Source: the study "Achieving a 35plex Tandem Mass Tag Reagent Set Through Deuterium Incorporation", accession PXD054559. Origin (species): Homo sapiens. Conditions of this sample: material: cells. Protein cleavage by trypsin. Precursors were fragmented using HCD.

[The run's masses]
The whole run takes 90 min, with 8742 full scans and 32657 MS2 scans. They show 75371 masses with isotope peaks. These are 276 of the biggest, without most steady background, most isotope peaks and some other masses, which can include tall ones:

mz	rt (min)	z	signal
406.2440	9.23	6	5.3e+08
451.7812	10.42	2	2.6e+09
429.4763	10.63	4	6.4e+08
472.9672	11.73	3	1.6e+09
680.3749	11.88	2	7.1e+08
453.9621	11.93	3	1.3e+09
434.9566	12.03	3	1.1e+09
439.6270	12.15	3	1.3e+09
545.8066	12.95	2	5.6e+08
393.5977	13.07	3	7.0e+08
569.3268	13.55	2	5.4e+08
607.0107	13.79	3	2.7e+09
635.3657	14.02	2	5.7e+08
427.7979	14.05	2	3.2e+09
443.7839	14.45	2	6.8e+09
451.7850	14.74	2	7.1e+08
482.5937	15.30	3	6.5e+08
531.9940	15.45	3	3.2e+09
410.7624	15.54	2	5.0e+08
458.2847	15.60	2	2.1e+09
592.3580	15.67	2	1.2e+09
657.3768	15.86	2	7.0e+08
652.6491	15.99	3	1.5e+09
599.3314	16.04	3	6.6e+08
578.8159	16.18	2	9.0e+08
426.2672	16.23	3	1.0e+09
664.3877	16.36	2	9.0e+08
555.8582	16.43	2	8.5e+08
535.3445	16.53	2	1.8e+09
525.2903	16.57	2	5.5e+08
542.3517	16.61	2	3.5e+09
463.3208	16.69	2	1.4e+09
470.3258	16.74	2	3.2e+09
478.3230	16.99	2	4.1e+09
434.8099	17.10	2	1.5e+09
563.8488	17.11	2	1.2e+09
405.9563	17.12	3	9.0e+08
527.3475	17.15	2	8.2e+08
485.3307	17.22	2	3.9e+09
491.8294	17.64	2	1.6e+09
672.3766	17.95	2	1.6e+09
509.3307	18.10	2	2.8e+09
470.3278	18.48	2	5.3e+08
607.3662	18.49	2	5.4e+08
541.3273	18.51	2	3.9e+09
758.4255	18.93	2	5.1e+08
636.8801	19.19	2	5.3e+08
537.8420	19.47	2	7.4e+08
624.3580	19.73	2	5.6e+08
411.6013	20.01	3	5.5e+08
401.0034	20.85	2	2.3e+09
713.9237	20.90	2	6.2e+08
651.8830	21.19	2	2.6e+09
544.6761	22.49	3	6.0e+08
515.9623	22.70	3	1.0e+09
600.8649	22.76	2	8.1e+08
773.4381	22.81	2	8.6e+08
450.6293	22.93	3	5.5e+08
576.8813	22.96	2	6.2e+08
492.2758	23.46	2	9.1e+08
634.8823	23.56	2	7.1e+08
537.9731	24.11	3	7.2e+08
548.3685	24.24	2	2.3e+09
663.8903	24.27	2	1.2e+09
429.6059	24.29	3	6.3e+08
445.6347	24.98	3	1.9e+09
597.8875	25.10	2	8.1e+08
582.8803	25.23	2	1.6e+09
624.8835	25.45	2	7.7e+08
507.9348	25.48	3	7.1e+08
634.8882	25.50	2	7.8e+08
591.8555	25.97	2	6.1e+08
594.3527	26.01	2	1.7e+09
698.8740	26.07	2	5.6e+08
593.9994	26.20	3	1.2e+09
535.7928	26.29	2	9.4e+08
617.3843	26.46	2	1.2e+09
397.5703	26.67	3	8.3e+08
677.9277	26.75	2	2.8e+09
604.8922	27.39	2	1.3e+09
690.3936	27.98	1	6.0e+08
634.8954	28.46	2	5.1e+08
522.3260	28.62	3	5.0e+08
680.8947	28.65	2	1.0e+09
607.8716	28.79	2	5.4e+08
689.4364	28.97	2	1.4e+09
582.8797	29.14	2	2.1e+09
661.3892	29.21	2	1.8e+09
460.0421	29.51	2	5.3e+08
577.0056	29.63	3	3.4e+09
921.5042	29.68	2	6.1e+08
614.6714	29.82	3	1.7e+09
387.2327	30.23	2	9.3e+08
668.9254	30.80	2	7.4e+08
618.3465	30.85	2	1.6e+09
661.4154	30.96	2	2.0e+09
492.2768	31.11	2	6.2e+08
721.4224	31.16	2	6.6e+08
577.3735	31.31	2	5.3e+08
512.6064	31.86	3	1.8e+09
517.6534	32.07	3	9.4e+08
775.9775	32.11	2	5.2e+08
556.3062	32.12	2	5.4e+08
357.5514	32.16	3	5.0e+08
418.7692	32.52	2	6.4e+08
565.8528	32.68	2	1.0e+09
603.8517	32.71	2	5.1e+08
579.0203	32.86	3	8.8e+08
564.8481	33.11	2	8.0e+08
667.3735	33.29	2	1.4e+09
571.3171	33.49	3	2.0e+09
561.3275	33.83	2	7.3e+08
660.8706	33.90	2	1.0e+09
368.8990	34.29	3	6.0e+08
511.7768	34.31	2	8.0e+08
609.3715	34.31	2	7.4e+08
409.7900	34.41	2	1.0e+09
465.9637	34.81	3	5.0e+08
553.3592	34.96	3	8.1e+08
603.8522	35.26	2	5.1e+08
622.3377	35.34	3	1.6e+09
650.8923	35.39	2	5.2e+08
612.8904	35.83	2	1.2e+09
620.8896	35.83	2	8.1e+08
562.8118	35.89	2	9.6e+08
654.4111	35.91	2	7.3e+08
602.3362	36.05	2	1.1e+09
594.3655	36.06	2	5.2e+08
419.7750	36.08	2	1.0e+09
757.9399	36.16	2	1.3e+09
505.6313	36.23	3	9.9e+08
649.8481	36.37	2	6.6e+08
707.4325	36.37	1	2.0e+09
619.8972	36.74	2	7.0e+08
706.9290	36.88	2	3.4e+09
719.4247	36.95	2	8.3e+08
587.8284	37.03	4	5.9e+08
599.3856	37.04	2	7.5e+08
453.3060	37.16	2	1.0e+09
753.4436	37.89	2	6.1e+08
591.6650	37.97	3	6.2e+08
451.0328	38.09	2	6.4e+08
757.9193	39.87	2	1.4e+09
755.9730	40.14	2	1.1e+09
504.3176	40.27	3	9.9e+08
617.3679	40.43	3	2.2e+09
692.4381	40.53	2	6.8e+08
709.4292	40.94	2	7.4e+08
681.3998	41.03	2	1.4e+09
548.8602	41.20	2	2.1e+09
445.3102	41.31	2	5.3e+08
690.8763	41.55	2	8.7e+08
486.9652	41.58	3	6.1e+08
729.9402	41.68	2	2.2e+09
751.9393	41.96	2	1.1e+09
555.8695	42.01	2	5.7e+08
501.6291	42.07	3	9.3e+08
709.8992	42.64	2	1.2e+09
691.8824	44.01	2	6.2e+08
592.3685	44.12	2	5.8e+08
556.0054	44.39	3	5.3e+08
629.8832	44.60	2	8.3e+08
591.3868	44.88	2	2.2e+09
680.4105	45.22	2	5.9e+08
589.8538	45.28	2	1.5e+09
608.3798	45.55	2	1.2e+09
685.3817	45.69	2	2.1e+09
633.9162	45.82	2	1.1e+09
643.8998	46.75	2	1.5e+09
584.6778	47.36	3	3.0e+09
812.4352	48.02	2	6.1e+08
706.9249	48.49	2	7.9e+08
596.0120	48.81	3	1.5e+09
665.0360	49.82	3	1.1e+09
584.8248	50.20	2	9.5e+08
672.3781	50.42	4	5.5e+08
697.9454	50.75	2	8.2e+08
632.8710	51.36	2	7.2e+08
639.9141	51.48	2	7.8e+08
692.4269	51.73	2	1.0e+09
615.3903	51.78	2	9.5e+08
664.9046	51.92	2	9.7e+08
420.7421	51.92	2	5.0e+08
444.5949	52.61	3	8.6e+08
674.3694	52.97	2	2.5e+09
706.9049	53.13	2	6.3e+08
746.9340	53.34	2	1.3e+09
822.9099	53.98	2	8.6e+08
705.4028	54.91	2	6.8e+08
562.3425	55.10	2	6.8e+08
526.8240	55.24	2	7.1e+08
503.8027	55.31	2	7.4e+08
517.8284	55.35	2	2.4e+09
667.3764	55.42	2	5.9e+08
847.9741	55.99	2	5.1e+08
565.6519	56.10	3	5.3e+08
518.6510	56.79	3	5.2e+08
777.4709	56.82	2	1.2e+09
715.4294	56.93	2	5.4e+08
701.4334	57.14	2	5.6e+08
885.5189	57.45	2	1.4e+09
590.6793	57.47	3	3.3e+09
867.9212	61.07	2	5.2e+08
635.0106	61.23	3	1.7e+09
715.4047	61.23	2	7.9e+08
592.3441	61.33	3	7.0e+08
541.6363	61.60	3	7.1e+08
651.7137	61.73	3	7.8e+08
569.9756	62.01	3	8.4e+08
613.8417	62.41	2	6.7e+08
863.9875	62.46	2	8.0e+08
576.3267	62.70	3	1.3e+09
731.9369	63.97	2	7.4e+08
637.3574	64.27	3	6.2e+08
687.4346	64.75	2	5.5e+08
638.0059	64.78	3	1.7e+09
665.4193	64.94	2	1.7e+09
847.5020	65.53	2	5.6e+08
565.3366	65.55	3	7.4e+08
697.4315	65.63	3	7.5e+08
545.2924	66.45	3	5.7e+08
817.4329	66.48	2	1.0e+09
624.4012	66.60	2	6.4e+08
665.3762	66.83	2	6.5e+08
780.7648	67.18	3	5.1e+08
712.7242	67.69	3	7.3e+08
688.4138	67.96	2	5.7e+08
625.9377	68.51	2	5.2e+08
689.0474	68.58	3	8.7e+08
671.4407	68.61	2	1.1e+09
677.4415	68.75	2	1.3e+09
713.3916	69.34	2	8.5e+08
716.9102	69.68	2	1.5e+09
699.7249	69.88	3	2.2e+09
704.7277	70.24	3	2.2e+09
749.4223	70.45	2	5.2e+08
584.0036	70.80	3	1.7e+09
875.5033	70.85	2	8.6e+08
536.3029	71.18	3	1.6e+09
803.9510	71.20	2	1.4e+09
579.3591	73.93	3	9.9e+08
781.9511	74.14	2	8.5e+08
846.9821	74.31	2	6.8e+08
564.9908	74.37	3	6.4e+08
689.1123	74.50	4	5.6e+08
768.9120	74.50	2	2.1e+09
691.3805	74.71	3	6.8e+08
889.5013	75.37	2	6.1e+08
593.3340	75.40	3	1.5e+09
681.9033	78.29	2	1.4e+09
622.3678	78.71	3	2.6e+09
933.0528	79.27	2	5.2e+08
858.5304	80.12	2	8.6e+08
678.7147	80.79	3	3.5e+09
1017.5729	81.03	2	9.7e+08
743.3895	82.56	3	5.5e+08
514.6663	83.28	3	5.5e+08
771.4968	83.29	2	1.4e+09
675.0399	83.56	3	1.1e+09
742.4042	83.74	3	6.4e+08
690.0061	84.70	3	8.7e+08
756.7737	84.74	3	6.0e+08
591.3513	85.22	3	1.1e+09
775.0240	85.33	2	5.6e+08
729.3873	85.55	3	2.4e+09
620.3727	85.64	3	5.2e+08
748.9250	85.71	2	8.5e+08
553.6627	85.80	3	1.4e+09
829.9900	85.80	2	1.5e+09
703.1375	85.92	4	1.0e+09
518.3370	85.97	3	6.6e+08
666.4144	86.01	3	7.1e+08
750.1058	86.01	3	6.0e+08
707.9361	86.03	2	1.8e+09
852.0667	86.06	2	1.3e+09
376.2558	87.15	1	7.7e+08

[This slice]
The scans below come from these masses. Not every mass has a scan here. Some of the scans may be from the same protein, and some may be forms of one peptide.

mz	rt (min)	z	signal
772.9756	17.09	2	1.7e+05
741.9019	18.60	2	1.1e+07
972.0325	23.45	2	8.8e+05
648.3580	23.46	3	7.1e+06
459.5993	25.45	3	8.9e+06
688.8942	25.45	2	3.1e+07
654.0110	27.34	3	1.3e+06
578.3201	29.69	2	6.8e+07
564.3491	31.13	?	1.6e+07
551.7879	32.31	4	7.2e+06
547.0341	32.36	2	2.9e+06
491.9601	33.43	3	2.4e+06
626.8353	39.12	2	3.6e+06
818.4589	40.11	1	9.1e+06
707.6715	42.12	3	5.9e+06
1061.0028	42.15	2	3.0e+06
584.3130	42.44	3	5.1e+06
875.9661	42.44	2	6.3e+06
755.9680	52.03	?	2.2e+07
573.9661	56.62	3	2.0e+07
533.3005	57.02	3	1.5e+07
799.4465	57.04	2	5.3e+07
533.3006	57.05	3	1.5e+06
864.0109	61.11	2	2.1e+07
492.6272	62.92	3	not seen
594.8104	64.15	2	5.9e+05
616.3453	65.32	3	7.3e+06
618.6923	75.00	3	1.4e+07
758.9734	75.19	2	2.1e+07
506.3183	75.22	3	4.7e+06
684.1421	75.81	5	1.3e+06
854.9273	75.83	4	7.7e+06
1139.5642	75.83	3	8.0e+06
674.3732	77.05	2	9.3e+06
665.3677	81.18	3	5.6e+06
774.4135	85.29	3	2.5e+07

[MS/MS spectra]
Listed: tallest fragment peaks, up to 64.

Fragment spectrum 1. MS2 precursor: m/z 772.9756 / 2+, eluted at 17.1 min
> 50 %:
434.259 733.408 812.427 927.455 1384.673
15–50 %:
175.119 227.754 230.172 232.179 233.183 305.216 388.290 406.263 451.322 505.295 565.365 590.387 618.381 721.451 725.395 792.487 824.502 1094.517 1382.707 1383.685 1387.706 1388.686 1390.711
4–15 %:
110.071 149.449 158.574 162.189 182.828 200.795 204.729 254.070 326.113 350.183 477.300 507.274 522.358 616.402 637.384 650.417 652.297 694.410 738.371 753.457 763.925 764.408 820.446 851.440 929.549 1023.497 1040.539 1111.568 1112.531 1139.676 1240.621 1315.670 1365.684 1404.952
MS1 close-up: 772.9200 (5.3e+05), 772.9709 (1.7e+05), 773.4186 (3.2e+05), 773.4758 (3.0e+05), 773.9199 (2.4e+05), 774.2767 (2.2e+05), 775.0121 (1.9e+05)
Fragment annotation:
m/z 451.32: y1 +K(tmtpro)
m/z 650.42: y3 +AQ
m/z 721.45: y4 +A
m/z 792.49: y5 +A
m/z 929.55: y6 +H
m/z 1139.68: y8 +PL
m/z 406.26: b1 +(tmtpro)-T
m/z 616.40: b3 +PL
m/z 753.46: b4 +H
m/z 824.50: b5 +A
m/z 110.07: immonium H
m/z 305.22: cleaved tag
Call: (tmtpro)-TPLHAAAQK(tmtpro) (prob. 0.98)
Protein: Histone-lysine N-methyltransferase EHMT2 (EHMT2, Q96KQ7)
Likely also present: (tmtpro)-SDSGSLGDAK(tmtpro), charge 2, m/z 772.92; its peaks: b2 507.27, y2 522.36, y3 637.38, y4 694.41, b6 851.44, b8 1023.50

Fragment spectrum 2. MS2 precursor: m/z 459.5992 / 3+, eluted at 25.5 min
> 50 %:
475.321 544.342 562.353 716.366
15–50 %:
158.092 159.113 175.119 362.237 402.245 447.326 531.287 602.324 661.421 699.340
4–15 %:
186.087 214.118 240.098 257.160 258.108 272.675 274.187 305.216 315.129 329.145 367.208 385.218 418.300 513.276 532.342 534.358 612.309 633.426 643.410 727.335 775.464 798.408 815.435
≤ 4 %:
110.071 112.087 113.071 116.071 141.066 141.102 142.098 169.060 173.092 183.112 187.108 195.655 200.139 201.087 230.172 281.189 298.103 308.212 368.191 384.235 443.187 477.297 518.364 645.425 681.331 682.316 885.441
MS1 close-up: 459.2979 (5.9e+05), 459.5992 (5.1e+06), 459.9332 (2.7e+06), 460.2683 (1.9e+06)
Fragment annotation:
m/z 175.12: y1 +R
m/z 274.19: y2 +V
m/z 402.25: y3 +Q
m/z 531.29: y4 +E
m/z 602.32: y5 +A
m/z 716.37: y6 +N
m/z 815.44: y7 +V
m/z 362.24: b1 +(tmtpro)-G
m/z 475.32: b2 +I
m/z 562.35: b3 +S
m/z 661.42: b4 +V
m/z 775.46: b5 +N
m/z 158.09: y1-NH3
m/z 257.16: y2-NH3
m/z 384.24: y3-H2O
m/z 385.22: y3-NH3
m/z 513.28: y4-H2O
m/z 699.34: y6-NH3
m/z 798.41: y7-NH3
m/z 885.44: y8-NH3
m/z 544.34: b3-H2O
m/z 643.41: b4-H2O
m/z 447.33: a2
m/z 534.36: a3
m/z 633.43: a4
m/z 159.11: SV-CO internal
m/z 173.09: AE-CO internal
m/z 186.09: NA internal
m/z 187.11: SV internal
m/z 201.09: AE internal
m/z 214.12: VN internal
m/z 240.10: EQ-H2O internal
m/z 258.11: EQ internal
m/z 315.13: NAE internal
m/z 329.15: AEQ internal
m/z 443.19: NAEQ internal
m/z 112.09: immonium R-NH3
m/z 305.22: cleaved tag
Call: (tmtpro)-GISVNAEQVR (prob. 0.99)
Protein: HEAT repeat-containing protein 1 (HEATR1, Q9H583)

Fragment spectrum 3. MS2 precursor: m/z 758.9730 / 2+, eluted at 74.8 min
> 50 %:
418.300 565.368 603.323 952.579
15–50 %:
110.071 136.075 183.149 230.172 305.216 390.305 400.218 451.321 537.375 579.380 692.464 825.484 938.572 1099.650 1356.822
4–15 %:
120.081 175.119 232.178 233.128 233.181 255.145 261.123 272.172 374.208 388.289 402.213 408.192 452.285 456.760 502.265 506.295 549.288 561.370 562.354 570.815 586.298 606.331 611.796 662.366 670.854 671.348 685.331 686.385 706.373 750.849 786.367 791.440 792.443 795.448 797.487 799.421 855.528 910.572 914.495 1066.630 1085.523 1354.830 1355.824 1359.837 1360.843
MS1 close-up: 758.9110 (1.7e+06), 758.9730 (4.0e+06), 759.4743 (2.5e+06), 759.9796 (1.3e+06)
Fragment annotation:
m/z 451.32: y1 +K(tmtpro)
m/z 579.38: y2 +Q
m/z 692.46: y3 +I
m/z 855.53: y4 +Y
m/z 952.58: y5 +P
m/z 1099.65: y6 +F
m/z 418.30: b1 +(tmtpro)-L
m/z 565.37: b2 +F
m/z 825.48: b4 +PY
m/z 938.57: b5 +I
m/z 1066.63: b6 +Q
m/z 561.37: y2-H2O
m/z 562.35: y2-NH3
m/z 390.31: a1
m/z 537.38: a2
m/z 797.49: a4
m/z 910.57: a5
m/z 233.13: PY-CO internal
m/z 261.12: PY internal
m/z 374.21: PYI internal
m/z 408.19: FPY internal
m/z 502.27: PYIQ internal
m/z 120.08: immonium F
m/z 136.08: immonium Y
m/z 305.22: cleaved tag
Call: (tmtpro)-LFPYIQK(tmtpro) (prob. 0.99)
Protein: HEAT repeat-containing protein 1 (HEATR1, Q9H583)

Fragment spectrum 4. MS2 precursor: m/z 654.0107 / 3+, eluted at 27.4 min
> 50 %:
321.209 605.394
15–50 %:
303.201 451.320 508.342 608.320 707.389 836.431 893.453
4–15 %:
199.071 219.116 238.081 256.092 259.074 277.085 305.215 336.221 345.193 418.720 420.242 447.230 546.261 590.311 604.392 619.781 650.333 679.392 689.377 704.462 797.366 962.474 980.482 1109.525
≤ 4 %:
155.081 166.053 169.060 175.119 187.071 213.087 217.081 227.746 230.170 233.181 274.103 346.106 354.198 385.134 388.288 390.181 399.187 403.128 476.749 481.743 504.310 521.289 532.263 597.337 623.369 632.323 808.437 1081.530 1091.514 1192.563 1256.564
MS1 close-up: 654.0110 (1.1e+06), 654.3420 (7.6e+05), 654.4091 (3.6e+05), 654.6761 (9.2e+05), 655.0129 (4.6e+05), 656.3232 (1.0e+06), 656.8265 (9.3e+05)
Fragment annotation:
m/z 451.32: y1 +K(tmtpro)
m/z 508.34: y2 +G
m/z 605.39: y3 +P
m/z 303.20: y3^2+
m/z 704.46: y4 +V
m/z 420.24: b1 +(tmtpro)-D
m/z 521.29: b2 +T
m/z 608.32: b3 +S
m/z 707.39: b4 +V
m/z 836.43: b5 +E
m/z 893.45: b6 +G
m/z 980.48: b7 +S
m/z 1109.53: b8 +E
m/z 1256.56: b9 +M(ox)
m/z 590.31: b3-H2O
m/z 689.38: b4-H2O
m/z 962.47: b7-H2O
m/z 1091.51: b8-H2O
m/z 1192.56: b9-CH4SO
m/z 679.39: a4
m/z 808.44: a5
m/z 1081.53: a8
m/z 155.08: PG internal
m/z 169.06: EG-H2O internal
m/z 187.07: EG internal
m/z 199.07: SE-H2O internal
m/z 217.08: SE internal
m/z 256.09: EGS-H2O internal
m/z 259.07: EM(ox)-H2O internal
m/z 274.10: EGS internal
m/z 277.09: EM(ox) internal
m/z 305.22: cleaved tag
Call: (tmtpro)-DTSVEGSEM(ox)VPGK(tmtpro) (prob. 0.99)
Protein: Regulator of chromosome condensation (RCC1, P18754)

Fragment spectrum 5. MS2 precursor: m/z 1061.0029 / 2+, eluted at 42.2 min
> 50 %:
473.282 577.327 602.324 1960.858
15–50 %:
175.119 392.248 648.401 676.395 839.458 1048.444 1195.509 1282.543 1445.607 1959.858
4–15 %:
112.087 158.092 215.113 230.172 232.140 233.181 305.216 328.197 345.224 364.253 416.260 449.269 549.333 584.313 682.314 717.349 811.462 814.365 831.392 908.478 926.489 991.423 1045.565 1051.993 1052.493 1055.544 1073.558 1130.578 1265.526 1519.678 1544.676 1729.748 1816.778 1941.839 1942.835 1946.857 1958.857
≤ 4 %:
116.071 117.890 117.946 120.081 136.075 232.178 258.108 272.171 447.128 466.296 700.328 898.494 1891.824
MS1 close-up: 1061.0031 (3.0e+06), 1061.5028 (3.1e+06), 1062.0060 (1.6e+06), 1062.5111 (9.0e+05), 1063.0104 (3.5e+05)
Fragment annotation:
m/z 175.12: y1 +R
m/z 232.14: y2 +G
m/z 345.22: y3 +L
m/z 416.26: y4 +A
m/z 473.28: y5 +G
m/z 602.32: y6 +E
m/z 717.35: y7 +D
m/z 831.39: y8 +N
m/z 991.42: y9 +C(cam)
m/z 1048.44: y10 +G
m/z 1195.51: y11 +F
m/z 1282.54: y12 +S
m/z 1445.61: y13 +Y
m/z 1544.68: y14 +V
m/z 1729.75: y16 +GQ
m/z 392.25: b1 +(tmtpro)-S
m/z 449.27: b2 +G
m/z 577.33: b3 +Q
m/z 676.40: b4 +V
m/z 839.46: b5 +Y
m/z 926.49: b6 +S
m/z 1073.56: b7 +F
m/z 1130.58: b8 +G
m/z 1519.68: b11 +C(cam)ND
m/z 158.09: y1-NH3
m/z 215.11: y2-NH3
m/z 328.20: y3-NH3
m/z 584.31: y6-H2O
m/z 700.33: y7-NH3
m/z 814.37: y8-NH3
m/z 1265.53: y12-NH3
m/z 908.48: b6-H2O
m/z 1055.54: b7-H2O
m/z 364.25: a1
m/z 549.33: a3
m/z 648.40: a4
m/z 811.46: a5
m/z 898.49: a6
m/z 1045.57: a7
m/z 1051.99: precursor-H2O^2+
m/z 1052.49: precursor-NH3^2+
m/z 258.11: EGA internal
m/z 447.13: GC(cam)ND internal
m/z 112.09: immonium R-NH3
m/z 120.08: immonium F
m/z 136.08: immonium Y
m/z 305.22: cleaved tag
Call: (tmtpro)-SGQVYSFGC(cam)NDEGALGR (prob. 0.99)
Protein: Regulator of chromosome condensation (RCC1, P18754)

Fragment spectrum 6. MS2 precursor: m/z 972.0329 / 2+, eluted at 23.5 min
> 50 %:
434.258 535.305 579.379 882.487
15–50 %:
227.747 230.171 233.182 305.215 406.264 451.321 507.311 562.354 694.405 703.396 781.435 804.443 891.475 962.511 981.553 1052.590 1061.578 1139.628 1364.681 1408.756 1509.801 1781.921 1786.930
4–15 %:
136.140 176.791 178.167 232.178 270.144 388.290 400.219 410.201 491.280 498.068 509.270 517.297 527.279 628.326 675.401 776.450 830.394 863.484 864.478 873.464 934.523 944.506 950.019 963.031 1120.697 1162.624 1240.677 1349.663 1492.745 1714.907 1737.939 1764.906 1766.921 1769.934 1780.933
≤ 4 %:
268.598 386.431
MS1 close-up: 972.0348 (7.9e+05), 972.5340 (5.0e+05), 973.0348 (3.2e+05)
Fragment annotation:
m/z 451.32: y1 +K(tmtpro)
m/z 579.38: y2 +Q
m/z 694.41: y3 +D
m/z 781.44: y4 +S
m/z 882.49: y5 +T
m/z 981.55: y6 +V
m/z 491.28: y6^2+
m/z 1052.59: y7 +A
m/z 1139.63: y8 +S
m/z 1240.68: y9 +T
m/z 1408.76: y11 +PA
m/z 1509.80: y12 +T
m/z 434.26: b1 +(tmtpro)-E
m/z 535.31: b2 +T
m/z 703.40: b4 +PA
m/z 804.44: b5 +T
m/z 891.48: b6 +S
m/z 962.51: b7 +A
m/z 1061.58: b8 +V
m/z 1162.62: b9 +T
m/z 1364.68: b11 +SD
m/z 1492.75: b12 +Q
m/z 562.35: y2-NH3
m/z 864.48: y5-H2O
m/z 517.30: b2-H2O
m/z 873.46: b6-H2O
m/z 944.51: b7-H2O
m/z 406.26: a1
m/z 507.31: a2
m/z 675.40: a4
m/z 776.45: a5
m/z 863.48: a6
m/z 963.03: precursor-H2O^2+
m/z 270.14: TPA internal
m/z 527.28: PATSAV internal
m/z 305.22: cleaved tag
Call: (tmtpro)-ETPATSAVTSDQK(tmtpro) (prob. 0.99)
Protein: Protein FAM234B (FAM234B, A2RU67)

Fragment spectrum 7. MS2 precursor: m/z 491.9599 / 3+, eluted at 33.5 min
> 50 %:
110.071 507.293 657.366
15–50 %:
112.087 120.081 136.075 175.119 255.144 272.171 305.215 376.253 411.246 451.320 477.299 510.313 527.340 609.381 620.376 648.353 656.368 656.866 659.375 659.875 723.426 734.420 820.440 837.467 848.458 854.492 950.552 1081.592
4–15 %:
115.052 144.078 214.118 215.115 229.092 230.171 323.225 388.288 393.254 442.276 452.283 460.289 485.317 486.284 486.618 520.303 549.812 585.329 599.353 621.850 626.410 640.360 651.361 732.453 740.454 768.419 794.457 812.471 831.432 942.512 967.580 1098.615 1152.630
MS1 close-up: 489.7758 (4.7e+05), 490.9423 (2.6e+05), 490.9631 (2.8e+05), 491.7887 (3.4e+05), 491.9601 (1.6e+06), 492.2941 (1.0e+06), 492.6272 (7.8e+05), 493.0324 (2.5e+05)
Fragment annotation:
m/z 175.12: y1 +R
m/z 272.17: y2 +P
m/z 527.34: y4 +VR
m/z 626.41: y5 +V
m/z 740.45: y6 +N
m/z 854.49: y7 +N
m/z 967.58: y8 +L
m/z 1098.62: y9 +M
m/z 549.81: y9^2+
m/z 376.25: b1 +(tmtpro)-A
m/z 507.29: b2 +M
m/z 620.38: b3 +L
m/z 734.42: b4 +N
m/z 848.46: b5 +N
m/z 255.14: y2-NH3
m/z 411.25: y3-NH3
m/z 510.31: y4-NH3
m/z 609.38: y5-NH3
m/z 723.43: y6-NH3
m/z 837.47: y7-NH3
m/z 950.55: y8-NH3
m/z 1081.59: y9-NH3
m/z 831.43: b5-NH3
m/z 486.28: precursor-NH3^3+
m/z 214.12: NV internal
m/z 229.09: NN internal
m/z 112.09: immonium R-NH3
m/z 305.22: cleaved tag
m/z 486.62: precursor-NH3^3+ M+1
Call: (tmtpro)-AMLNNVVRPR (prob. 0.99)
Protein: Protein HTATIP2 (HTATIP2, Q9BUP3)

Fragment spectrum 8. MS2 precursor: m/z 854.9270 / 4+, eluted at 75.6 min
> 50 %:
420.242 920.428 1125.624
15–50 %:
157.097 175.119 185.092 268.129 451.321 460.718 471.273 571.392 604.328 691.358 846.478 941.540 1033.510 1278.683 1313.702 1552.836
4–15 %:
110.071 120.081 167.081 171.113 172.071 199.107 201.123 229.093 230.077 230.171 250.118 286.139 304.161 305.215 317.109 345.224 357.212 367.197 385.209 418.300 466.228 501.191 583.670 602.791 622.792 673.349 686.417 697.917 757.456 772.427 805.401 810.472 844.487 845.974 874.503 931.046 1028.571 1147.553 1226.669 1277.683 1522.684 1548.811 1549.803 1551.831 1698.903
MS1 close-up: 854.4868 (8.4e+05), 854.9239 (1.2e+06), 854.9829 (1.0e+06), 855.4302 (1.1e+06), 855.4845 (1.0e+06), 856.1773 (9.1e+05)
Fragment annotation:
m/z 175.12: y1 +R
m/z 345.22: y3 +GL
m/z 571.39: y5 +LL
m/z 686.42: y6 +D
m/z 757.46: y7 +A
m/z 844.49: y8 +S
m/z 941.54: y9 +P
m/z 471.27: y9^2+
m/z 1028.57: y10 +S
m/z 1125.62: y11 +P
m/z 1226.67: y12 +T
m/z 1313.70: y13 +S
m/z 420.24: b1 +(tmtpro)-D
m/z 604.33: b3 +PS
m/z 691.36: b4 +S
m/z 805.40: b5 +N
m/z 920.43: b6 +D
m/z 1033.51: b7 +I
m/z 1147.55: b8 +N
m/z 673.35: b4-H2O
m/z 157.10: PS-CO internal
m/z 167.08: PS-H2O internal
m/z 171.11: LG internal
m/z 172.07: NG internal
m/z 185.09: PS internal
m/z 199.11: PT internal
m/z 201.12: TV internal
m/z 229.09: NGG internal
m/z 230.08: ND internal
m/z 268.13: TPS-H2O internal
m/z 286.14: TPS internal
m/z 317.11: SND internal
m/z 385.21: PSTV internal
m/z 501.19: PSSND internal
m/z 305.22: cleaved tag
Call: (tmtpro)-DPSSNDINGGMEPTPSTVSTPSPSADLLGLR (prob. 0.99)
Protein: AP-2 complex subunit alpha-1 (AP2A1, O95782)

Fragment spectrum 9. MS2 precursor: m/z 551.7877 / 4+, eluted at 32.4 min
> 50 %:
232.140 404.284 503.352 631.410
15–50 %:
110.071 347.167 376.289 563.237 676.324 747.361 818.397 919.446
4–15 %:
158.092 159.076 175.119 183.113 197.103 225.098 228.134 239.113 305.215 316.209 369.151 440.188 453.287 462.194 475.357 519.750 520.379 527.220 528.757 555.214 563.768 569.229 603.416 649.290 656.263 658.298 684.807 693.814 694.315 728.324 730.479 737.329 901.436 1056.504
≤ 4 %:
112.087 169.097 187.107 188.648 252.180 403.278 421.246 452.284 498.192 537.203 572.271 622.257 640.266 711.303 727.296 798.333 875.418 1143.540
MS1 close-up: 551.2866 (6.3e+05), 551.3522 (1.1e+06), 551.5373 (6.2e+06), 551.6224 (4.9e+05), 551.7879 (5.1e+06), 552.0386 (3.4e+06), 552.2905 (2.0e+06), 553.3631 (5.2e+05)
Fragment annotation:
m/z 175.12: y1 +R
m/z 232.14: y2 +G
m/z 347.17: y3 +D
m/z 462.19: y4 +D
m/z 563.24: y5 +T
m/z 676.32: y6 +L
m/z 747.36: y7 +A
m/z 818.40: y8 +A
m/z 919.45: y9 +T
m/z 1056.50: y10 +H
m/z 528.76: y10^2+
m/z 1143.54: y11 +S
m/z 572.27: y11^2+
m/z 658.30: y13^2+ +GD
m/z 693.81: y14^2+ +A
m/z 737.33: y15^2+ +S
m/z 404.28: b1 +(tmtpro)-V
m/z 503.35: b2 +V
m/z 631.41: b3 +Q
m/z 730.48: b4 +V
m/z 158.09: y1-NH3
m/z 901.44: y9-H2O
m/z 519.75: y10-H2O^2+
m/z 649.29: y13-H2O^2+
m/z 684.81: y14-H2O^2+
m/z 728.32: y15-H2O^2+
m/z 376.29: a1
m/z 475.36: a2
m/z 603.42: a3
m/z 159.08: SA internal
m/z 169.10: VS-H2O internal
m/z 187.11: VS internal
m/z 197.10: SH-CO internal
m/z 225.10: SH internal
m/z 228.13: VQ internal
m/z 239.11: HT internal
m/z 110.07: immonium H
m/z 112.09: immonium R-NH3
m/z 305.22: cleaved tag
m/z 694.32: y14^2+ M+1
Call: (tmtpro)-VVQVSAGDSHTAALTDDGR selected as M+1 (prob. 0.99)
Protein: Regulator of chromosome condensation (RCC1, P18754)

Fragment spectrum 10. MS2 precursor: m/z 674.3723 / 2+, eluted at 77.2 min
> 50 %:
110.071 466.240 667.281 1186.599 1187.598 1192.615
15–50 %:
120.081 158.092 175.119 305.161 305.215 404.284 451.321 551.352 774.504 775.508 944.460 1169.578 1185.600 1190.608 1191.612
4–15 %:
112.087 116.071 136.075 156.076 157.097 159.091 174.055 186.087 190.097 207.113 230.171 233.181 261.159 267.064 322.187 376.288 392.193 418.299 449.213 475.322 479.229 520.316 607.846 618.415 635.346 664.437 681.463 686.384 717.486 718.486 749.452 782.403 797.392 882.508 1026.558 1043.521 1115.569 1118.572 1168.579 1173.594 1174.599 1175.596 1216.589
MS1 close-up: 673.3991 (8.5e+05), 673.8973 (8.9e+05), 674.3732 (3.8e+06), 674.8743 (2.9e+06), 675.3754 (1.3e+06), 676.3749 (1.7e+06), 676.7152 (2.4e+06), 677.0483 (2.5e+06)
Fragment annotation:
m/z 175.12: y1 +R
m/z 322.19: y2 +F
m/z 466.24: y4 +GS
m/z 797.39: y6 +LW(diox)
m/z 944.46: y7 +F
m/z 404.28: b1 +(tmtpro)-V
m/z 551.35: b2 +F
m/z 664.44: b3 +L
m/z 882.51: b4 +W(diox)
m/z 1026.56: b6 +GS
m/z 158.09: y1-NH3
m/z 305.16: y2-NH3
m/z 392.19: y3-NH3
m/z 449.21: y4-NH3
m/z 667.28: y5-NH3
m/z 376.29: a1
m/z 479.23: FLW(diox) internal
m/z 112.09: immonium R-NH3
m/z 120.08: immonium F
m/z 159.09: immonium W
m/z 305.22: cleaved tag
Call: (tmtpro)-VFLW(diox)GSFR (prob. 0.90)
Protein: Regulator of chromosome condensation (RCC1, P18754)

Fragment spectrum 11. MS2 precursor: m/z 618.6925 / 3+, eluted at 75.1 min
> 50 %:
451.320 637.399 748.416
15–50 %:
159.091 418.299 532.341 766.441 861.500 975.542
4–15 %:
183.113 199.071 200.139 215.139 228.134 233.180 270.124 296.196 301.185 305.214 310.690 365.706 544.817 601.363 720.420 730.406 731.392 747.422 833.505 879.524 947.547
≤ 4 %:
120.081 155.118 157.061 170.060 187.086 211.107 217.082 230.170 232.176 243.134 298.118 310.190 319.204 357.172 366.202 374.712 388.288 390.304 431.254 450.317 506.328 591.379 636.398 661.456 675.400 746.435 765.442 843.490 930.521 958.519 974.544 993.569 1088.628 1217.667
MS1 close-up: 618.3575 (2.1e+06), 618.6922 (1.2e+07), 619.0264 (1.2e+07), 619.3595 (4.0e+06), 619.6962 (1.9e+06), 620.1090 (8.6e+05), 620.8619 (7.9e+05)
Fragment annotation:
m/z 451.32: y1 +K(tmtpro)
m/z 637.40: y2 +W
m/z 319.20: y2^2+
m/z 766.44: y3 +E
m/z 879.52: y4 +I
m/z 993.57: y5 +N
m/z 418.30: b1 +(tmtpro)-L
m/z 532.34: b2 +N
m/z 748.42: b4 +SE
m/z 861.50: b5 +L
m/z 975.54: b6 +N
m/z 1088.63: b7 +I
m/z 1217.67: b8 +E
m/z 310.69: y2-NH3^2+
m/z 601.36: b3-H2O
m/z 730.41: b4-H2O
m/z 731.39: b4-NH3
m/z 843.49: b5-H2O
m/z 958.52: b6-NH3
m/z 390.30: a1
m/z 591.38: a3
m/z 720.42: a4
m/z 833.51: a5
m/z 947.55: a6
m/z 199.07: SE-H2O internal
m/z 200.14: LN-CO internal
m/z 215.14: EL-CO internal
m/z 217.08: SE internal
m/z 228.13: LN internal
m/z 243.13: EL internal
m/z 159.09: immonium W
m/z 305.21: cleaved tag
Call: (tmtpro)-LNSELNIEWK(tmtpro) (prob. 0.99)
Protein: Hepatocyte growth factor receptor (MET, P08581)

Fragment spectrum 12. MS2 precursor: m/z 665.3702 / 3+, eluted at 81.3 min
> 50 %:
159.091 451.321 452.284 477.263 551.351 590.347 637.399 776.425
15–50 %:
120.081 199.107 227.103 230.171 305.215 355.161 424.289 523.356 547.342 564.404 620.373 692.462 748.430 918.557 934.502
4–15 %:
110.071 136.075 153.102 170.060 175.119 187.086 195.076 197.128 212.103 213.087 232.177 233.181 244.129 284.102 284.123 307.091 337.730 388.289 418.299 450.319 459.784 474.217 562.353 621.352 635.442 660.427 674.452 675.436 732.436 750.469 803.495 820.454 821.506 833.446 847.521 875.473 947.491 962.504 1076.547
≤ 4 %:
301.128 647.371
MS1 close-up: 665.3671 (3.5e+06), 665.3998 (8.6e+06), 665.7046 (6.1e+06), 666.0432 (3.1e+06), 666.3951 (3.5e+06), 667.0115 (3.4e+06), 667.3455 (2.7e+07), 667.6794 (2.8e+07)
Fragment annotation:
m/z 451.32: y1 +K(tmtpro)
m/z 564.40: y2 +L
m/z 692.46: y3 +Q
m/z 821.51: y4 +E
m/z 918.56: y5 +P
m/z 459.78: y5^2+
m/z 477.26: b2 +(tmtpro)-GD
m/z 590.35: b3 +I
m/z 776.43: b4 +W
m/z 962.50: b5 +W
m/z 1076.55: b6 +N
m/z 674.45: y3-H2O
m/z 675.44: y3-NH3
m/z 803.50: y4-H2O
m/z 562.35: a3
m/z 748.43: a4
m/z 199.11: PE-CO internal
m/z 212.10: NP internal
m/z 227.10: PE internal
m/z 301.13: WN internal
m/z 355.16: PEQ internal
m/z 159.09: immonium W
m/z 305.22: cleaved tag
Call: (tmtpro)-GDIWWNPEQLK(tmtpro) (prob. 0.99)
Protein: HEAT repeat-containing protein 1 (HEATR1, Q9H583)
Likely also present: (tmtpro)-LEIC(cam)NLTPDALK(tmtpro), charge 3, m/z 665.72; its peaks: b2 547.34, y3 635.44, b3 660.43, y4 750.47, b4 820.45, y5 847.52, b5 934.50

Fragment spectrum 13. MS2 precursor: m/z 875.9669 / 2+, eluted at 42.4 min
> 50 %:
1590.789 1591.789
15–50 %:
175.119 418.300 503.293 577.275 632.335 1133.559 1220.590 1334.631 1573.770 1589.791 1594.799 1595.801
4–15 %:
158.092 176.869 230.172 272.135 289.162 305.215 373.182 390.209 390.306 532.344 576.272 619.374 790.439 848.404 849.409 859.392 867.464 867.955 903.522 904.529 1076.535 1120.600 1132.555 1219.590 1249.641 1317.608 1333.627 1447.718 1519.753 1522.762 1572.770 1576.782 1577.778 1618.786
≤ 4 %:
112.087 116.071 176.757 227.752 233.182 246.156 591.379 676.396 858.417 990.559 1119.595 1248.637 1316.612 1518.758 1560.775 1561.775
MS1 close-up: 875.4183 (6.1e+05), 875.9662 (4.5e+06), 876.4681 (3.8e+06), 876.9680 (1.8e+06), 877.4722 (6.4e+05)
Fragment annotation:
m/z 175.12: y1 +R
m/z 246.16: y2 +A
m/z 390.21: y4 +GS
m/z 503.29: y5 +L
m/z 632.34: y6 +E
m/z 848.40: y8 +SE
m/z 1132.56: y12
m/z 1219.59: y13 +S
m/z 1333.63: y14 +N
m/z 418.30: b1 +(tmtpro)-L
m/z 532.34: b2 +N
m/z 619.37: b3 +S
m/z 676.40: b4 +G
m/z 790.44: b6 +GG
m/z 903.52: b7 +L
m/z 990.56: b8 +S
m/z 1119.60: b9 +E
m/z 1248.64: b10 +E
m/z 158.09: y1-NH3
m/z 373.18: y4-NH3
m/z 1316.61: y14-NH3
m/z 390.31: a1
m/z 591.38: a3
m/z 112.09: immonium R-NH3
m/z 305.22: cleaved tag
m/z 849.41: y8 M+1
m/z 904.53: b7 M+1
Call: (tmtpro)-LNSGGGLSEELGSAR (prob. 0.99)
Protein: Histone-lysine N-methyltransferase EHMT2 (EHMT2, Q96KQ7)

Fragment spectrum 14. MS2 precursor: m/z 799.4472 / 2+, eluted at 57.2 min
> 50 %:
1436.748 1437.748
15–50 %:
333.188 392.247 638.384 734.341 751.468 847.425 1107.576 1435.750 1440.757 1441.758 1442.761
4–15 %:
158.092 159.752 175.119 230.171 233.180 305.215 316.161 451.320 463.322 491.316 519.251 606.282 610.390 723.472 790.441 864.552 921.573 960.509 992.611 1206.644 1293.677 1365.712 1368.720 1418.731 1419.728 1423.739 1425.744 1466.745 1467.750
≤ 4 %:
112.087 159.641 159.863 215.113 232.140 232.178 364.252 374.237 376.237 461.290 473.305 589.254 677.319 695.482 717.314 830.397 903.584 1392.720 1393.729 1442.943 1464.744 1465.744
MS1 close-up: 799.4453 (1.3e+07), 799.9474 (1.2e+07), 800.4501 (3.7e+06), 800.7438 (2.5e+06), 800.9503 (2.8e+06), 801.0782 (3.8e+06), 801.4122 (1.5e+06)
Fragment annotation:
m/z 175.12: y1 +R
m/z 232.14: y2 +G
m/z 333.19: y3 +T
m/z 519.25: y5 +GE
m/z 606.28: y6 +S
m/z 677.32: y7 +A
m/z 734.34: y8 +G
m/z 847.43: y9 +L
m/z 960.51: y10 +I
m/z 1107.58: y11 +F
m/z 1206.64: y12 +V
m/z 392.25: b1 +(tmtpro)-S
m/z 491.32: b2 +V
m/z 638.38: b3 +F
m/z 751.47: b4 +I
m/z 864.55: b5 +L
m/z 921.57: b6 +G
m/z 992.61: b7 +A
m/z 158.09: y1-NH3
m/z 215.11: y2-NH3
m/z 316.16: y3-NH3
m/z 589.25: y6-NH3
m/z 717.31: y8-NH3
m/z 830.40: y9-NH3
m/z 473.31: b2-H2O
m/z 364.25: a1
m/z 463.32: a2
m/z 610.39: a3
m/z 723.47: a4
m/z 790.44: precursor-H2O^2+
m/z 112.09: immonium R-NH3
m/z 305.22: cleaved tag
Call: (tmtpro)-SVFILGASGETGR (prob. 0.99)
Protein: Protein HTATIP2 (HTATIP2, Q9BUP3)

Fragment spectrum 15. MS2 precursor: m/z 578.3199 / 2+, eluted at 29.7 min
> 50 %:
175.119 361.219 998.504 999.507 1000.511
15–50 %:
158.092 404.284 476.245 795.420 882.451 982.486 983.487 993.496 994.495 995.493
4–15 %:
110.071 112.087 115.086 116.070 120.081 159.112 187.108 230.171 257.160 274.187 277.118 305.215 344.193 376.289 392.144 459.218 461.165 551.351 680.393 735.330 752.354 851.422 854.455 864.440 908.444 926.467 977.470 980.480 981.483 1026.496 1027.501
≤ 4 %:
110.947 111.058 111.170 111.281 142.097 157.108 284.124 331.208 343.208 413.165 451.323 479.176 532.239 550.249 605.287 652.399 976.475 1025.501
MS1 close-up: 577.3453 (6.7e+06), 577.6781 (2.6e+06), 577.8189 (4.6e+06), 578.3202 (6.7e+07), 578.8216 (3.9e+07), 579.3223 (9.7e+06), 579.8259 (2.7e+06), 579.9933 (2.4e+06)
Fragment annotation:
m/z 175.12: y1 +R
m/z 274.19: y2 +V
m/z 361.22: y3 +S
m/z 476.25: y4 +D
m/z 605.29: y5 +E
m/z 752.35: y6 +F
m/z 404.28: b1 +(tmtpro)-V
m/z 551.35: b2 +F
m/z 680.39: b3 +E
m/z 795.42: b4 +D
m/z 882.45: b5 +S
m/z 157.11: y1-H2O
m/z 158.09: y1-NH3
m/z 257.16: y2-NH3
m/z 343.21: y3-H2O
m/z 344.19: y3-NH3
m/z 459.22: y4-NH3
m/z 735.33: y6-NH3
m/z 864.44: b5-H2O
m/z 376.29: a1
m/z 652.40: a3
m/z 854.46: a5
m/z 159.11: SV-CO internal
m/z 187.11: SV internal
m/z 277.12: FE internal
m/z 392.14: FED internal
m/z 479.18: FEDS internal
m/z 112.09: immonium R-NH3
m/z 120.08: immonium F
m/z 305.22: cleaved tag
Call: (tmtpro)-VFEDSVR (prob. 0.99)
Protein: Inositol polyphosphate 5-phosphatase OCRL (OCRL, Q01968)

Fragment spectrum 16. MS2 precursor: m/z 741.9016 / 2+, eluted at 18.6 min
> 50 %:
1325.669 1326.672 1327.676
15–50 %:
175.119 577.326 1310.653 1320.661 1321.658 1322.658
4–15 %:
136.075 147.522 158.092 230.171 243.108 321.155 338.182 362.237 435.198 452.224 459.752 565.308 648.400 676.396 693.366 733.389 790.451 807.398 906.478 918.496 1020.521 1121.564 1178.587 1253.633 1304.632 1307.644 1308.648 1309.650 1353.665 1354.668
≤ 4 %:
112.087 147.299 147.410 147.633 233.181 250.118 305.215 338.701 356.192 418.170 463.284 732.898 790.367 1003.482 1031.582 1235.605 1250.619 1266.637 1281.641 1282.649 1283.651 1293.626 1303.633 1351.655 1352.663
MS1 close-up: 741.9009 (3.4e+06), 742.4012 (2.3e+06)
Fragment annotation:
m/z 175.12: y1 +R
m/z 338.18: y2 +Y
m/z 452.22: y3 +N
m/z 565.31: y4 +L
m/z 693.37: y5 +Q
m/z 906.48: y7 +VN
m/z 1020.52: y8 +N
m/z 1121.56: y9 +T
m/z 362.24: b1 +(tmtpro)-G
m/z 463.28: b2 +T
m/z 577.33: b3 +N
m/z 676.40: b4 +V
m/z 918.50: b6 +NQ
m/z 1031.58: b7 +L
m/z 158.09: y1-NH3
m/z 321.16: y2-NH3
m/z 435.20: y3-NH3
m/z 1003.48: y8-NH3
m/z 648.40: a4
m/z 732.90: precursor-H2O^2+
m/z 733.39: precursor-NH3^2+
m/z 356.19: NQL internal
m/z 112.09: immonium R-NH3
m/z 136.08: immonium Y
m/z 305.22: cleaved tag
Call: (tmtpro)-GTNVNQLNYR (prob. 0.99)
Protein: Inositol polyphosphate 5-phosphatase OCRL (OCRL, Q01968)

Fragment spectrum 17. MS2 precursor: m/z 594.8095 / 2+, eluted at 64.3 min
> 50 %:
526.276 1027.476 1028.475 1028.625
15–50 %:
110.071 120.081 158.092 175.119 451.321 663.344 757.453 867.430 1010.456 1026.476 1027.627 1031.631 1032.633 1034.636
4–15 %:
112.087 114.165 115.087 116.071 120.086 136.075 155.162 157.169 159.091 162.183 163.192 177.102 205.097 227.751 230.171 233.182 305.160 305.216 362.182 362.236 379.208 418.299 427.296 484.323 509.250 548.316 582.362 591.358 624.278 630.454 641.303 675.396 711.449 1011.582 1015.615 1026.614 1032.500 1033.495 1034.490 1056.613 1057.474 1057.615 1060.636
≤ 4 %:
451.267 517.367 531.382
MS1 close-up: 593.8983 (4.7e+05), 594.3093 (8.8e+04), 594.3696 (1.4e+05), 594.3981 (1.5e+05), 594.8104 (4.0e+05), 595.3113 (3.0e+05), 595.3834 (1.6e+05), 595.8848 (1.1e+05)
Fragment annotation:
m/z 175.12: y1 +R
m/z 379.21: y3 +GF
m/z 526.28: y4 +F
m/z 641.30: y5 +D
m/z 362.24: b1 +(tmtpro)-G
m/z 548.32: b2 +W
m/z 663.34: b3 +D
m/z 867.43: b5 +FG
m/z 158.09: y1-NH3
m/z 305.16: y2-NH3
m/z 362.18: y3-NH3
m/z 509.25: y4-NH3
m/z 624.28: y5-NH3
m/z 112.09: immonium R-NH3
m/z 120.08: immonium F
m/z 159.09: immonium W
m/z 305.22: cleaved tag
Call: (tmtpro)-GWDFGFR (prob. 0.99)
Protein: Hepatocyte growth factor receptor (MET, P08581)

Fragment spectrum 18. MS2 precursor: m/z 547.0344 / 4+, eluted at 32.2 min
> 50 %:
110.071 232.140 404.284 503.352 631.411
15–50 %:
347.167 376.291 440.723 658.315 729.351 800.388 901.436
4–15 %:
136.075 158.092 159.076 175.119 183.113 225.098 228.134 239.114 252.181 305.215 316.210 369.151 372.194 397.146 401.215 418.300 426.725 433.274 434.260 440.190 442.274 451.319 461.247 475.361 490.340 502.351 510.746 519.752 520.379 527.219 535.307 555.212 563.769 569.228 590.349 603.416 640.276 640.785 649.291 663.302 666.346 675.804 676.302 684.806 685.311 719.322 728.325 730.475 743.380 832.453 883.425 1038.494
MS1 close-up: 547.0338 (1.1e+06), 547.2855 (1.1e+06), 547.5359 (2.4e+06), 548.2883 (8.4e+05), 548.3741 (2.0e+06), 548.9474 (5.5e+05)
Fragment annotation:
m/z 175.12: y1 +R
m/z 232.14: y2 +G
m/z 347.17: y3 +D
m/z 658.32: y6 +LT(-h2o)D
m/z 729.35: y7 +A
m/z 800.39: y8 +A
m/z 901.44: y9 +T
m/z 1038.49: y10 +H
m/z 519.75: y10^2+
m/z 649.29: y13^2+ +GDS
m/z 684.81: y14^2+ +A
m/z 728.33: y15^2+ +S
m/z 404.28: b1 +(tmtpro)-V
m/z 503.35: b2 +V
m/z 631.41: b3 +Q
m/z 730.48: b4 +V
m/z 158.09: y1-NH3
m/z 527.22: y5-H2O
m/z 883.43: y9-H2O
m/z 510.75: y10-H2O^2+
m/z 675.80: y14-H2O^2+
m/z 676.30: y14-NH3^2+
m/z 719.32: y15-H2O^2+
m/z 376.29: a1
m/z 603.42: a3
m/z 159.08: SA internal
m/z 225.10: SH internal
m/z 228.13: VQ internal
m/z 239.11: HT internal
m/z 397.15: GDSH internal
m/z 110.07: immonium H
m/z 305.22: cleaved tag
m/z 685.31: y14^2+ M+1
Call: (tmtpro)-VVQVSAGDSHTAALT(-h2o)DDGR (prob. 0.65); alternatively (tmtpro)-VVQVSAGDSHTAALTD(-h2o)DGR (prob. 0.25)
Too few site-determining ions to place the modification firmly.
Protein: Regulator of chromosome condensation (RCC1, P18754)

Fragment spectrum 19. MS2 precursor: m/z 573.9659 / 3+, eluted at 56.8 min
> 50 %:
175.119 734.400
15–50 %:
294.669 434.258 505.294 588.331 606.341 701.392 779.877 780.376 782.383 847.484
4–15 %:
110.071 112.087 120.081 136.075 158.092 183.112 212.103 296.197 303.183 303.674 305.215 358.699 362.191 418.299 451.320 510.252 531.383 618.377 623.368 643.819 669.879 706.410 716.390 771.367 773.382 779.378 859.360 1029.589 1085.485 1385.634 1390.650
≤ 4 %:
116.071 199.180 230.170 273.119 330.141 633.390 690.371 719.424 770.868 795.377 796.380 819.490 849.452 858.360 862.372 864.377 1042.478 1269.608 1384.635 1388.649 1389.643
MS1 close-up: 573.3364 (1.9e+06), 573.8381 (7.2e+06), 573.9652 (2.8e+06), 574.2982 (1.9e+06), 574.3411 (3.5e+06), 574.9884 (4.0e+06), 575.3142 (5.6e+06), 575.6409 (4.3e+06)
Fragment annotation: none made
Call: no reliable match

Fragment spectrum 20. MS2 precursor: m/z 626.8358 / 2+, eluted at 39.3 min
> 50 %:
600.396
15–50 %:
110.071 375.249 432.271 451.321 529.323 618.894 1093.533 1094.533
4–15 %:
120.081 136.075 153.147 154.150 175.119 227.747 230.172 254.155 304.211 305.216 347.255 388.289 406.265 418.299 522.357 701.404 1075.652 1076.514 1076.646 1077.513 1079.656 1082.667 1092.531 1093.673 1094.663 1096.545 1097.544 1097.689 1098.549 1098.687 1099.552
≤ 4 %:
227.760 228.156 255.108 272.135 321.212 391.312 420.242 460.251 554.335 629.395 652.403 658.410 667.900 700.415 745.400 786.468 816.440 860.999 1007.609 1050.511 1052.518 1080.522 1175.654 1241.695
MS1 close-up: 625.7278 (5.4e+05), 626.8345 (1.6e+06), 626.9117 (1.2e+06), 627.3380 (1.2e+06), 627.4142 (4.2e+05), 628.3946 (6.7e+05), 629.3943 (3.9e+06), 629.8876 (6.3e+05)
Fragment annotation: none made
Call: no reliable match

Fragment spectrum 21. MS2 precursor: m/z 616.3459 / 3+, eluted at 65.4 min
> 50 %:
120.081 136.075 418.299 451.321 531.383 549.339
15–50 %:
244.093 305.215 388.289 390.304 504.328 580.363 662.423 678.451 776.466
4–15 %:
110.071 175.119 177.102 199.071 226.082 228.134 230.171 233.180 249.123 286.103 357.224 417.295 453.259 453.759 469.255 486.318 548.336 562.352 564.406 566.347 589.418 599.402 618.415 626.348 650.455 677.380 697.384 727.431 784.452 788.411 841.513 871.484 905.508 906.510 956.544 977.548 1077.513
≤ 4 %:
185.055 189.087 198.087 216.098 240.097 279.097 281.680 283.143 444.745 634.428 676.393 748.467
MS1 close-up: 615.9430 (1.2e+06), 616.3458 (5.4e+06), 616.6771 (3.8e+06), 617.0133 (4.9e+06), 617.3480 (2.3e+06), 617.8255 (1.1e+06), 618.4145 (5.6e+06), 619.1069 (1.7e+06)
Fragment annotation:
m/z 451.32: y1 +K(tmtpro)
m/z 580.36: y2 +E
m/z 727.43: y3 +F
m/z 784.45: y4 +G
m/z 871.48: y5 +S
m/z 418.30: b1 +(tmtpro)-I
m/z 549.34: b2 +M
m/z 662.42: b3 +L
m/z 776.47: b4 +N
m/z 905.51: b5 +E
m/z 562.35: y2-H2O
m/z 281.68: y2-H2O^2+
m/z 390.30: a1
m/z 634.43: a3
m/z 748.47: a4
m/z 198.09: ASG-H2O internal
m/z 216.10: ASG internal
m/z 226.08: NE-H2O internal
m/z 228.13: LN internal
m/z 244.09: NE internal
m/z 120.08: immonium F
m/z 305.22: cleaved tag
m/z 906.51: b5 M+1
Call: (tmtpro)-IMLNEASGFEK(tmtpro) (prob. 0.99)
Protein: DNA excision repair protein ERCC-6 (ERCC6, Q03468)

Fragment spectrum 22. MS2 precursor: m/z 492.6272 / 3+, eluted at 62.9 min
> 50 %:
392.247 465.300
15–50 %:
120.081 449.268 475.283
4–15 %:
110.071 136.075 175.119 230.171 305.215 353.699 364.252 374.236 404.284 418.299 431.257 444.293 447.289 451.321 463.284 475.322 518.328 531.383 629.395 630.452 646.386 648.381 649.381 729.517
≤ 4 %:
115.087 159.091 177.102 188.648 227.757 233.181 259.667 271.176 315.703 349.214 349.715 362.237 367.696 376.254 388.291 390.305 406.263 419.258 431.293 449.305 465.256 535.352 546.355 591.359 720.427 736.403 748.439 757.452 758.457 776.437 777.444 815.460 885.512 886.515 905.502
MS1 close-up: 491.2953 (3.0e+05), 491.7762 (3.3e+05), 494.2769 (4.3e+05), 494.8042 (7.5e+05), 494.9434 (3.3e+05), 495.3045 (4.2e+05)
Fragment annotation:
m/z 175.12: y1 +R
m/z 444.29: y4 +GVL
m/z 591.36: y5 +F
m/z 648.38: y6 +G
m/z 776.44: y8 +GA
m/z 418.30: b1 +(tmtpro)-L
m/z 475.32: b2 +G
m/z 629.40: b4 +PG
m/z 757.45: b6 +AG
m/z 885.51: b8 +AG
m/z 271.18: y2-NH3
m/z 390.31: a1
m/z 120.08: immonium F
m/z 305.22: cleaved tag
m/z 886.52: b8 M+1
Call: (tmtpro)-LGPGAGAGFGVLR (prob. 0.99)
Protein: PHD finger protein 23 (PHF23, Q9BUL5)

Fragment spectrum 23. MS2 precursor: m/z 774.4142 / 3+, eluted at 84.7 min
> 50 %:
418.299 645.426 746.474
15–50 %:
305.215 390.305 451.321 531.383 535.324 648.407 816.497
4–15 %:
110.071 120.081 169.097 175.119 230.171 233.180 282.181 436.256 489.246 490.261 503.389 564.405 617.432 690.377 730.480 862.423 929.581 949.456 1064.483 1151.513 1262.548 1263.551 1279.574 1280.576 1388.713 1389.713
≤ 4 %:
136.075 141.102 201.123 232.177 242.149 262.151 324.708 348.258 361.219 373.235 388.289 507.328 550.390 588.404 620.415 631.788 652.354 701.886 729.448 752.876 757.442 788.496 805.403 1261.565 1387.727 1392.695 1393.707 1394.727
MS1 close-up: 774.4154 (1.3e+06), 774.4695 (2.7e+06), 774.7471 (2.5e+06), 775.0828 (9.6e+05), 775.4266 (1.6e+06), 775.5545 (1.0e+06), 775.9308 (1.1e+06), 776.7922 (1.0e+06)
Fragment annotation:
m/z 175.12: y1 +R
m/z 262.15: y2 +S
m/z 361.22: y3 +V
m/z 490.26: y4 +E
m/z 690.38: y6 +SI
m/z 805.40: y7 +D
m/z 862.42: y8 +G
m/z 949.46: y9 +S
m/z 1064.48: y10 +D
m/z 1151.51: y11 +S
m/z 1279.57: y12 +Q
m/z 436.26: b1 +(tmtpro)-M
m/z 535.32: b2 +V
m/z 648.41: b3 +I
m/z 816.50: b5 +PA
m/z 929.58: b6 +L
m/z 1261.57: y12-H2O
m/z 1262.55: y12-NH3
m/z 507.33: a2
m/z 620.42: a3
m/z 788.50: a5
m/z 282.18: IPA internal
m/z 305.22: cleaved tag
m/z 1263.55: y12-NH3 M+1
m/z 1280.58: y12 M+1
Call: (tmtpro)-MVIPALIQSDSGDSIEVSR (prob. 0.99)
Protein: HEAT repeat-containing protein 1 (HEATR1, Q9H583)

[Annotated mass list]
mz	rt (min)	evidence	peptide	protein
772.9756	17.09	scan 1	(tmtpro)-TPLHAAAQK(tmtpro)	EHMT2
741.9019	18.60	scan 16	(tmtpro)-GTNVNQLNYR	OCRL
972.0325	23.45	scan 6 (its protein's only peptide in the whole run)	(tmtpro)-ETPATSAVTSDQK(tmtpro)	FAM234B (rests on one peptide)
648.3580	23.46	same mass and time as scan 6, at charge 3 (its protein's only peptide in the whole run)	(tmtpro)-ETPATSAVTSDQK(tmtpro)	FAM234B (rests on one peptide)
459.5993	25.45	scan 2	(tmtpro)-GISVNAEQVR	HEATR1
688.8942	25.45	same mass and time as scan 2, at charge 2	(tmtpro)-GISVNAEQVR	HEATR1
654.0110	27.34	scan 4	(tmtpro)-DTSVEGSEM(ox)VPGK(tmtpro)	RCC1
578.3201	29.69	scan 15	(tmtpro)-VFEDSVR	OCRL
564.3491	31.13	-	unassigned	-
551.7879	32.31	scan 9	(tmtpro)-VVQVSAGDSHTAALTDDGR selected as M+1	RCC1
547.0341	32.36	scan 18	(tmtpro)-VVQVSAGDSHTAALT(-h2o)DDGR (site uncertain)	RCC1
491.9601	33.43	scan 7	(tmtpro)-AMLNNVVRPR	HTATIP2
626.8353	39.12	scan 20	unassigned	-
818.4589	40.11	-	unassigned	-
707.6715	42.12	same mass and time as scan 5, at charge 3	(tmtpro)-SGQVYSFGC(cam)NDEGALGR	RCC1
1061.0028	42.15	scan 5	(tmtpro)-SGQVYSFGC(cam)NDEGALGR	RCC1
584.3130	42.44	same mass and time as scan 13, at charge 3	(tmtpro)-LNSGGGLSEELGSAR	EHMT2
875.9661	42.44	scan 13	(tmtpro)-LNSGGGLSEELGSAR	EHMT2
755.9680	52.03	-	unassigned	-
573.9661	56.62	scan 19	unassigned	-
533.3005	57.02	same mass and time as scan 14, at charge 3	(tmtpro)-SVFILGASGETGR	HTATIP2
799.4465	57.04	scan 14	(tmtpro)-SVFILGASGETGR	HTATIP2
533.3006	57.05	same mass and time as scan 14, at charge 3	(tmtpro)-SVFILGASGETGR	HTATIP2
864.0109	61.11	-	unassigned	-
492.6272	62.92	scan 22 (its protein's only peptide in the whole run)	(tmtpro)-LGPGAGAGFGVLR	PHF23 (rests on one peptide)
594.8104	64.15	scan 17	(tmtpro)-GWDFGFR	MET
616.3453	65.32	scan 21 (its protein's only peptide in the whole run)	(tmtpro)-IMLNEASGFEK(tmtpro)	ERCC6 (rests on one peptide)
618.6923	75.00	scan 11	(tmtpro)-LNSELNIEWK(tmtpro)	MET
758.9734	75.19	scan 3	(tmtpro)-LFPYIQK(tmtpro)	HEATR1
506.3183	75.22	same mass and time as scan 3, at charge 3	(tmtpro)-LFPYIQK(tmtpro)	HEATR1
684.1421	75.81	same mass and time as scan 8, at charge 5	(tmtpro)-DPSSNDINGGMEPTPSTVSTPSPSADLLGLR	AP2A1
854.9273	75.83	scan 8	(tmtpro)-DPSSNDINGGMEPTPSTVSTPSPSADLLGLR	AP2A1
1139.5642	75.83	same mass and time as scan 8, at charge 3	(tmtpro)-DPSSNDINGGMEPTPSTVSTPSPSADLLGLR	AP2A1
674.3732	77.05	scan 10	(tmtpro)-VFLW(diox)GSFR	RCC1
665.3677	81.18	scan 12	(tmtpro)-GDIWWNPEQLK(tmtpro)	HEATR1
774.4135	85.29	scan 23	(tmtpro)-MVIPALIQSDSGDSIEVSR	HEATR1

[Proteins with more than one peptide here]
- Scans 1 and 13: 2 peptides of Histone-lysine N-methyltransferase EHMT2 (EHMT2, Q96KQ7). These scans cover residues 230-244 and 687-695 of its 1210 residues.
- Scans 2, 3, 12 and 23: 4 peptides of HEAT repeat-containing protein 1 (HEATR1, Q9H583). These scans cover residues 242-248, 809-819, 1153-1162 and 1352-1370 of its 2144 residues.
- Scans 4, 5, 9, 10 and 18: 4 peptides of Regulator of chromosome condensation (RCC1, P18754). These scans cover residues 85-114 and 121-147 of its 421 residues.
- Scans 7 and 14: 2 peptides of Protein HTATIP2 (HTATIP2, Q9BUP3). These scans cover residues 20-32 and 209-218 of its 242 residues.
- Scans 11 and 17: 2 peptides of Hepatocyte growth factor receptor (MET, P08581). These scans cover residues 585-591 and 903-912 of its 1390 residues.
- Scans 15 and 16: 2 peptides of Inositol polyphosphate 5-phosphatase OCRL (OCRL, Q01968). These scans cover residues 505-514 and 546-552 of its 901 residues.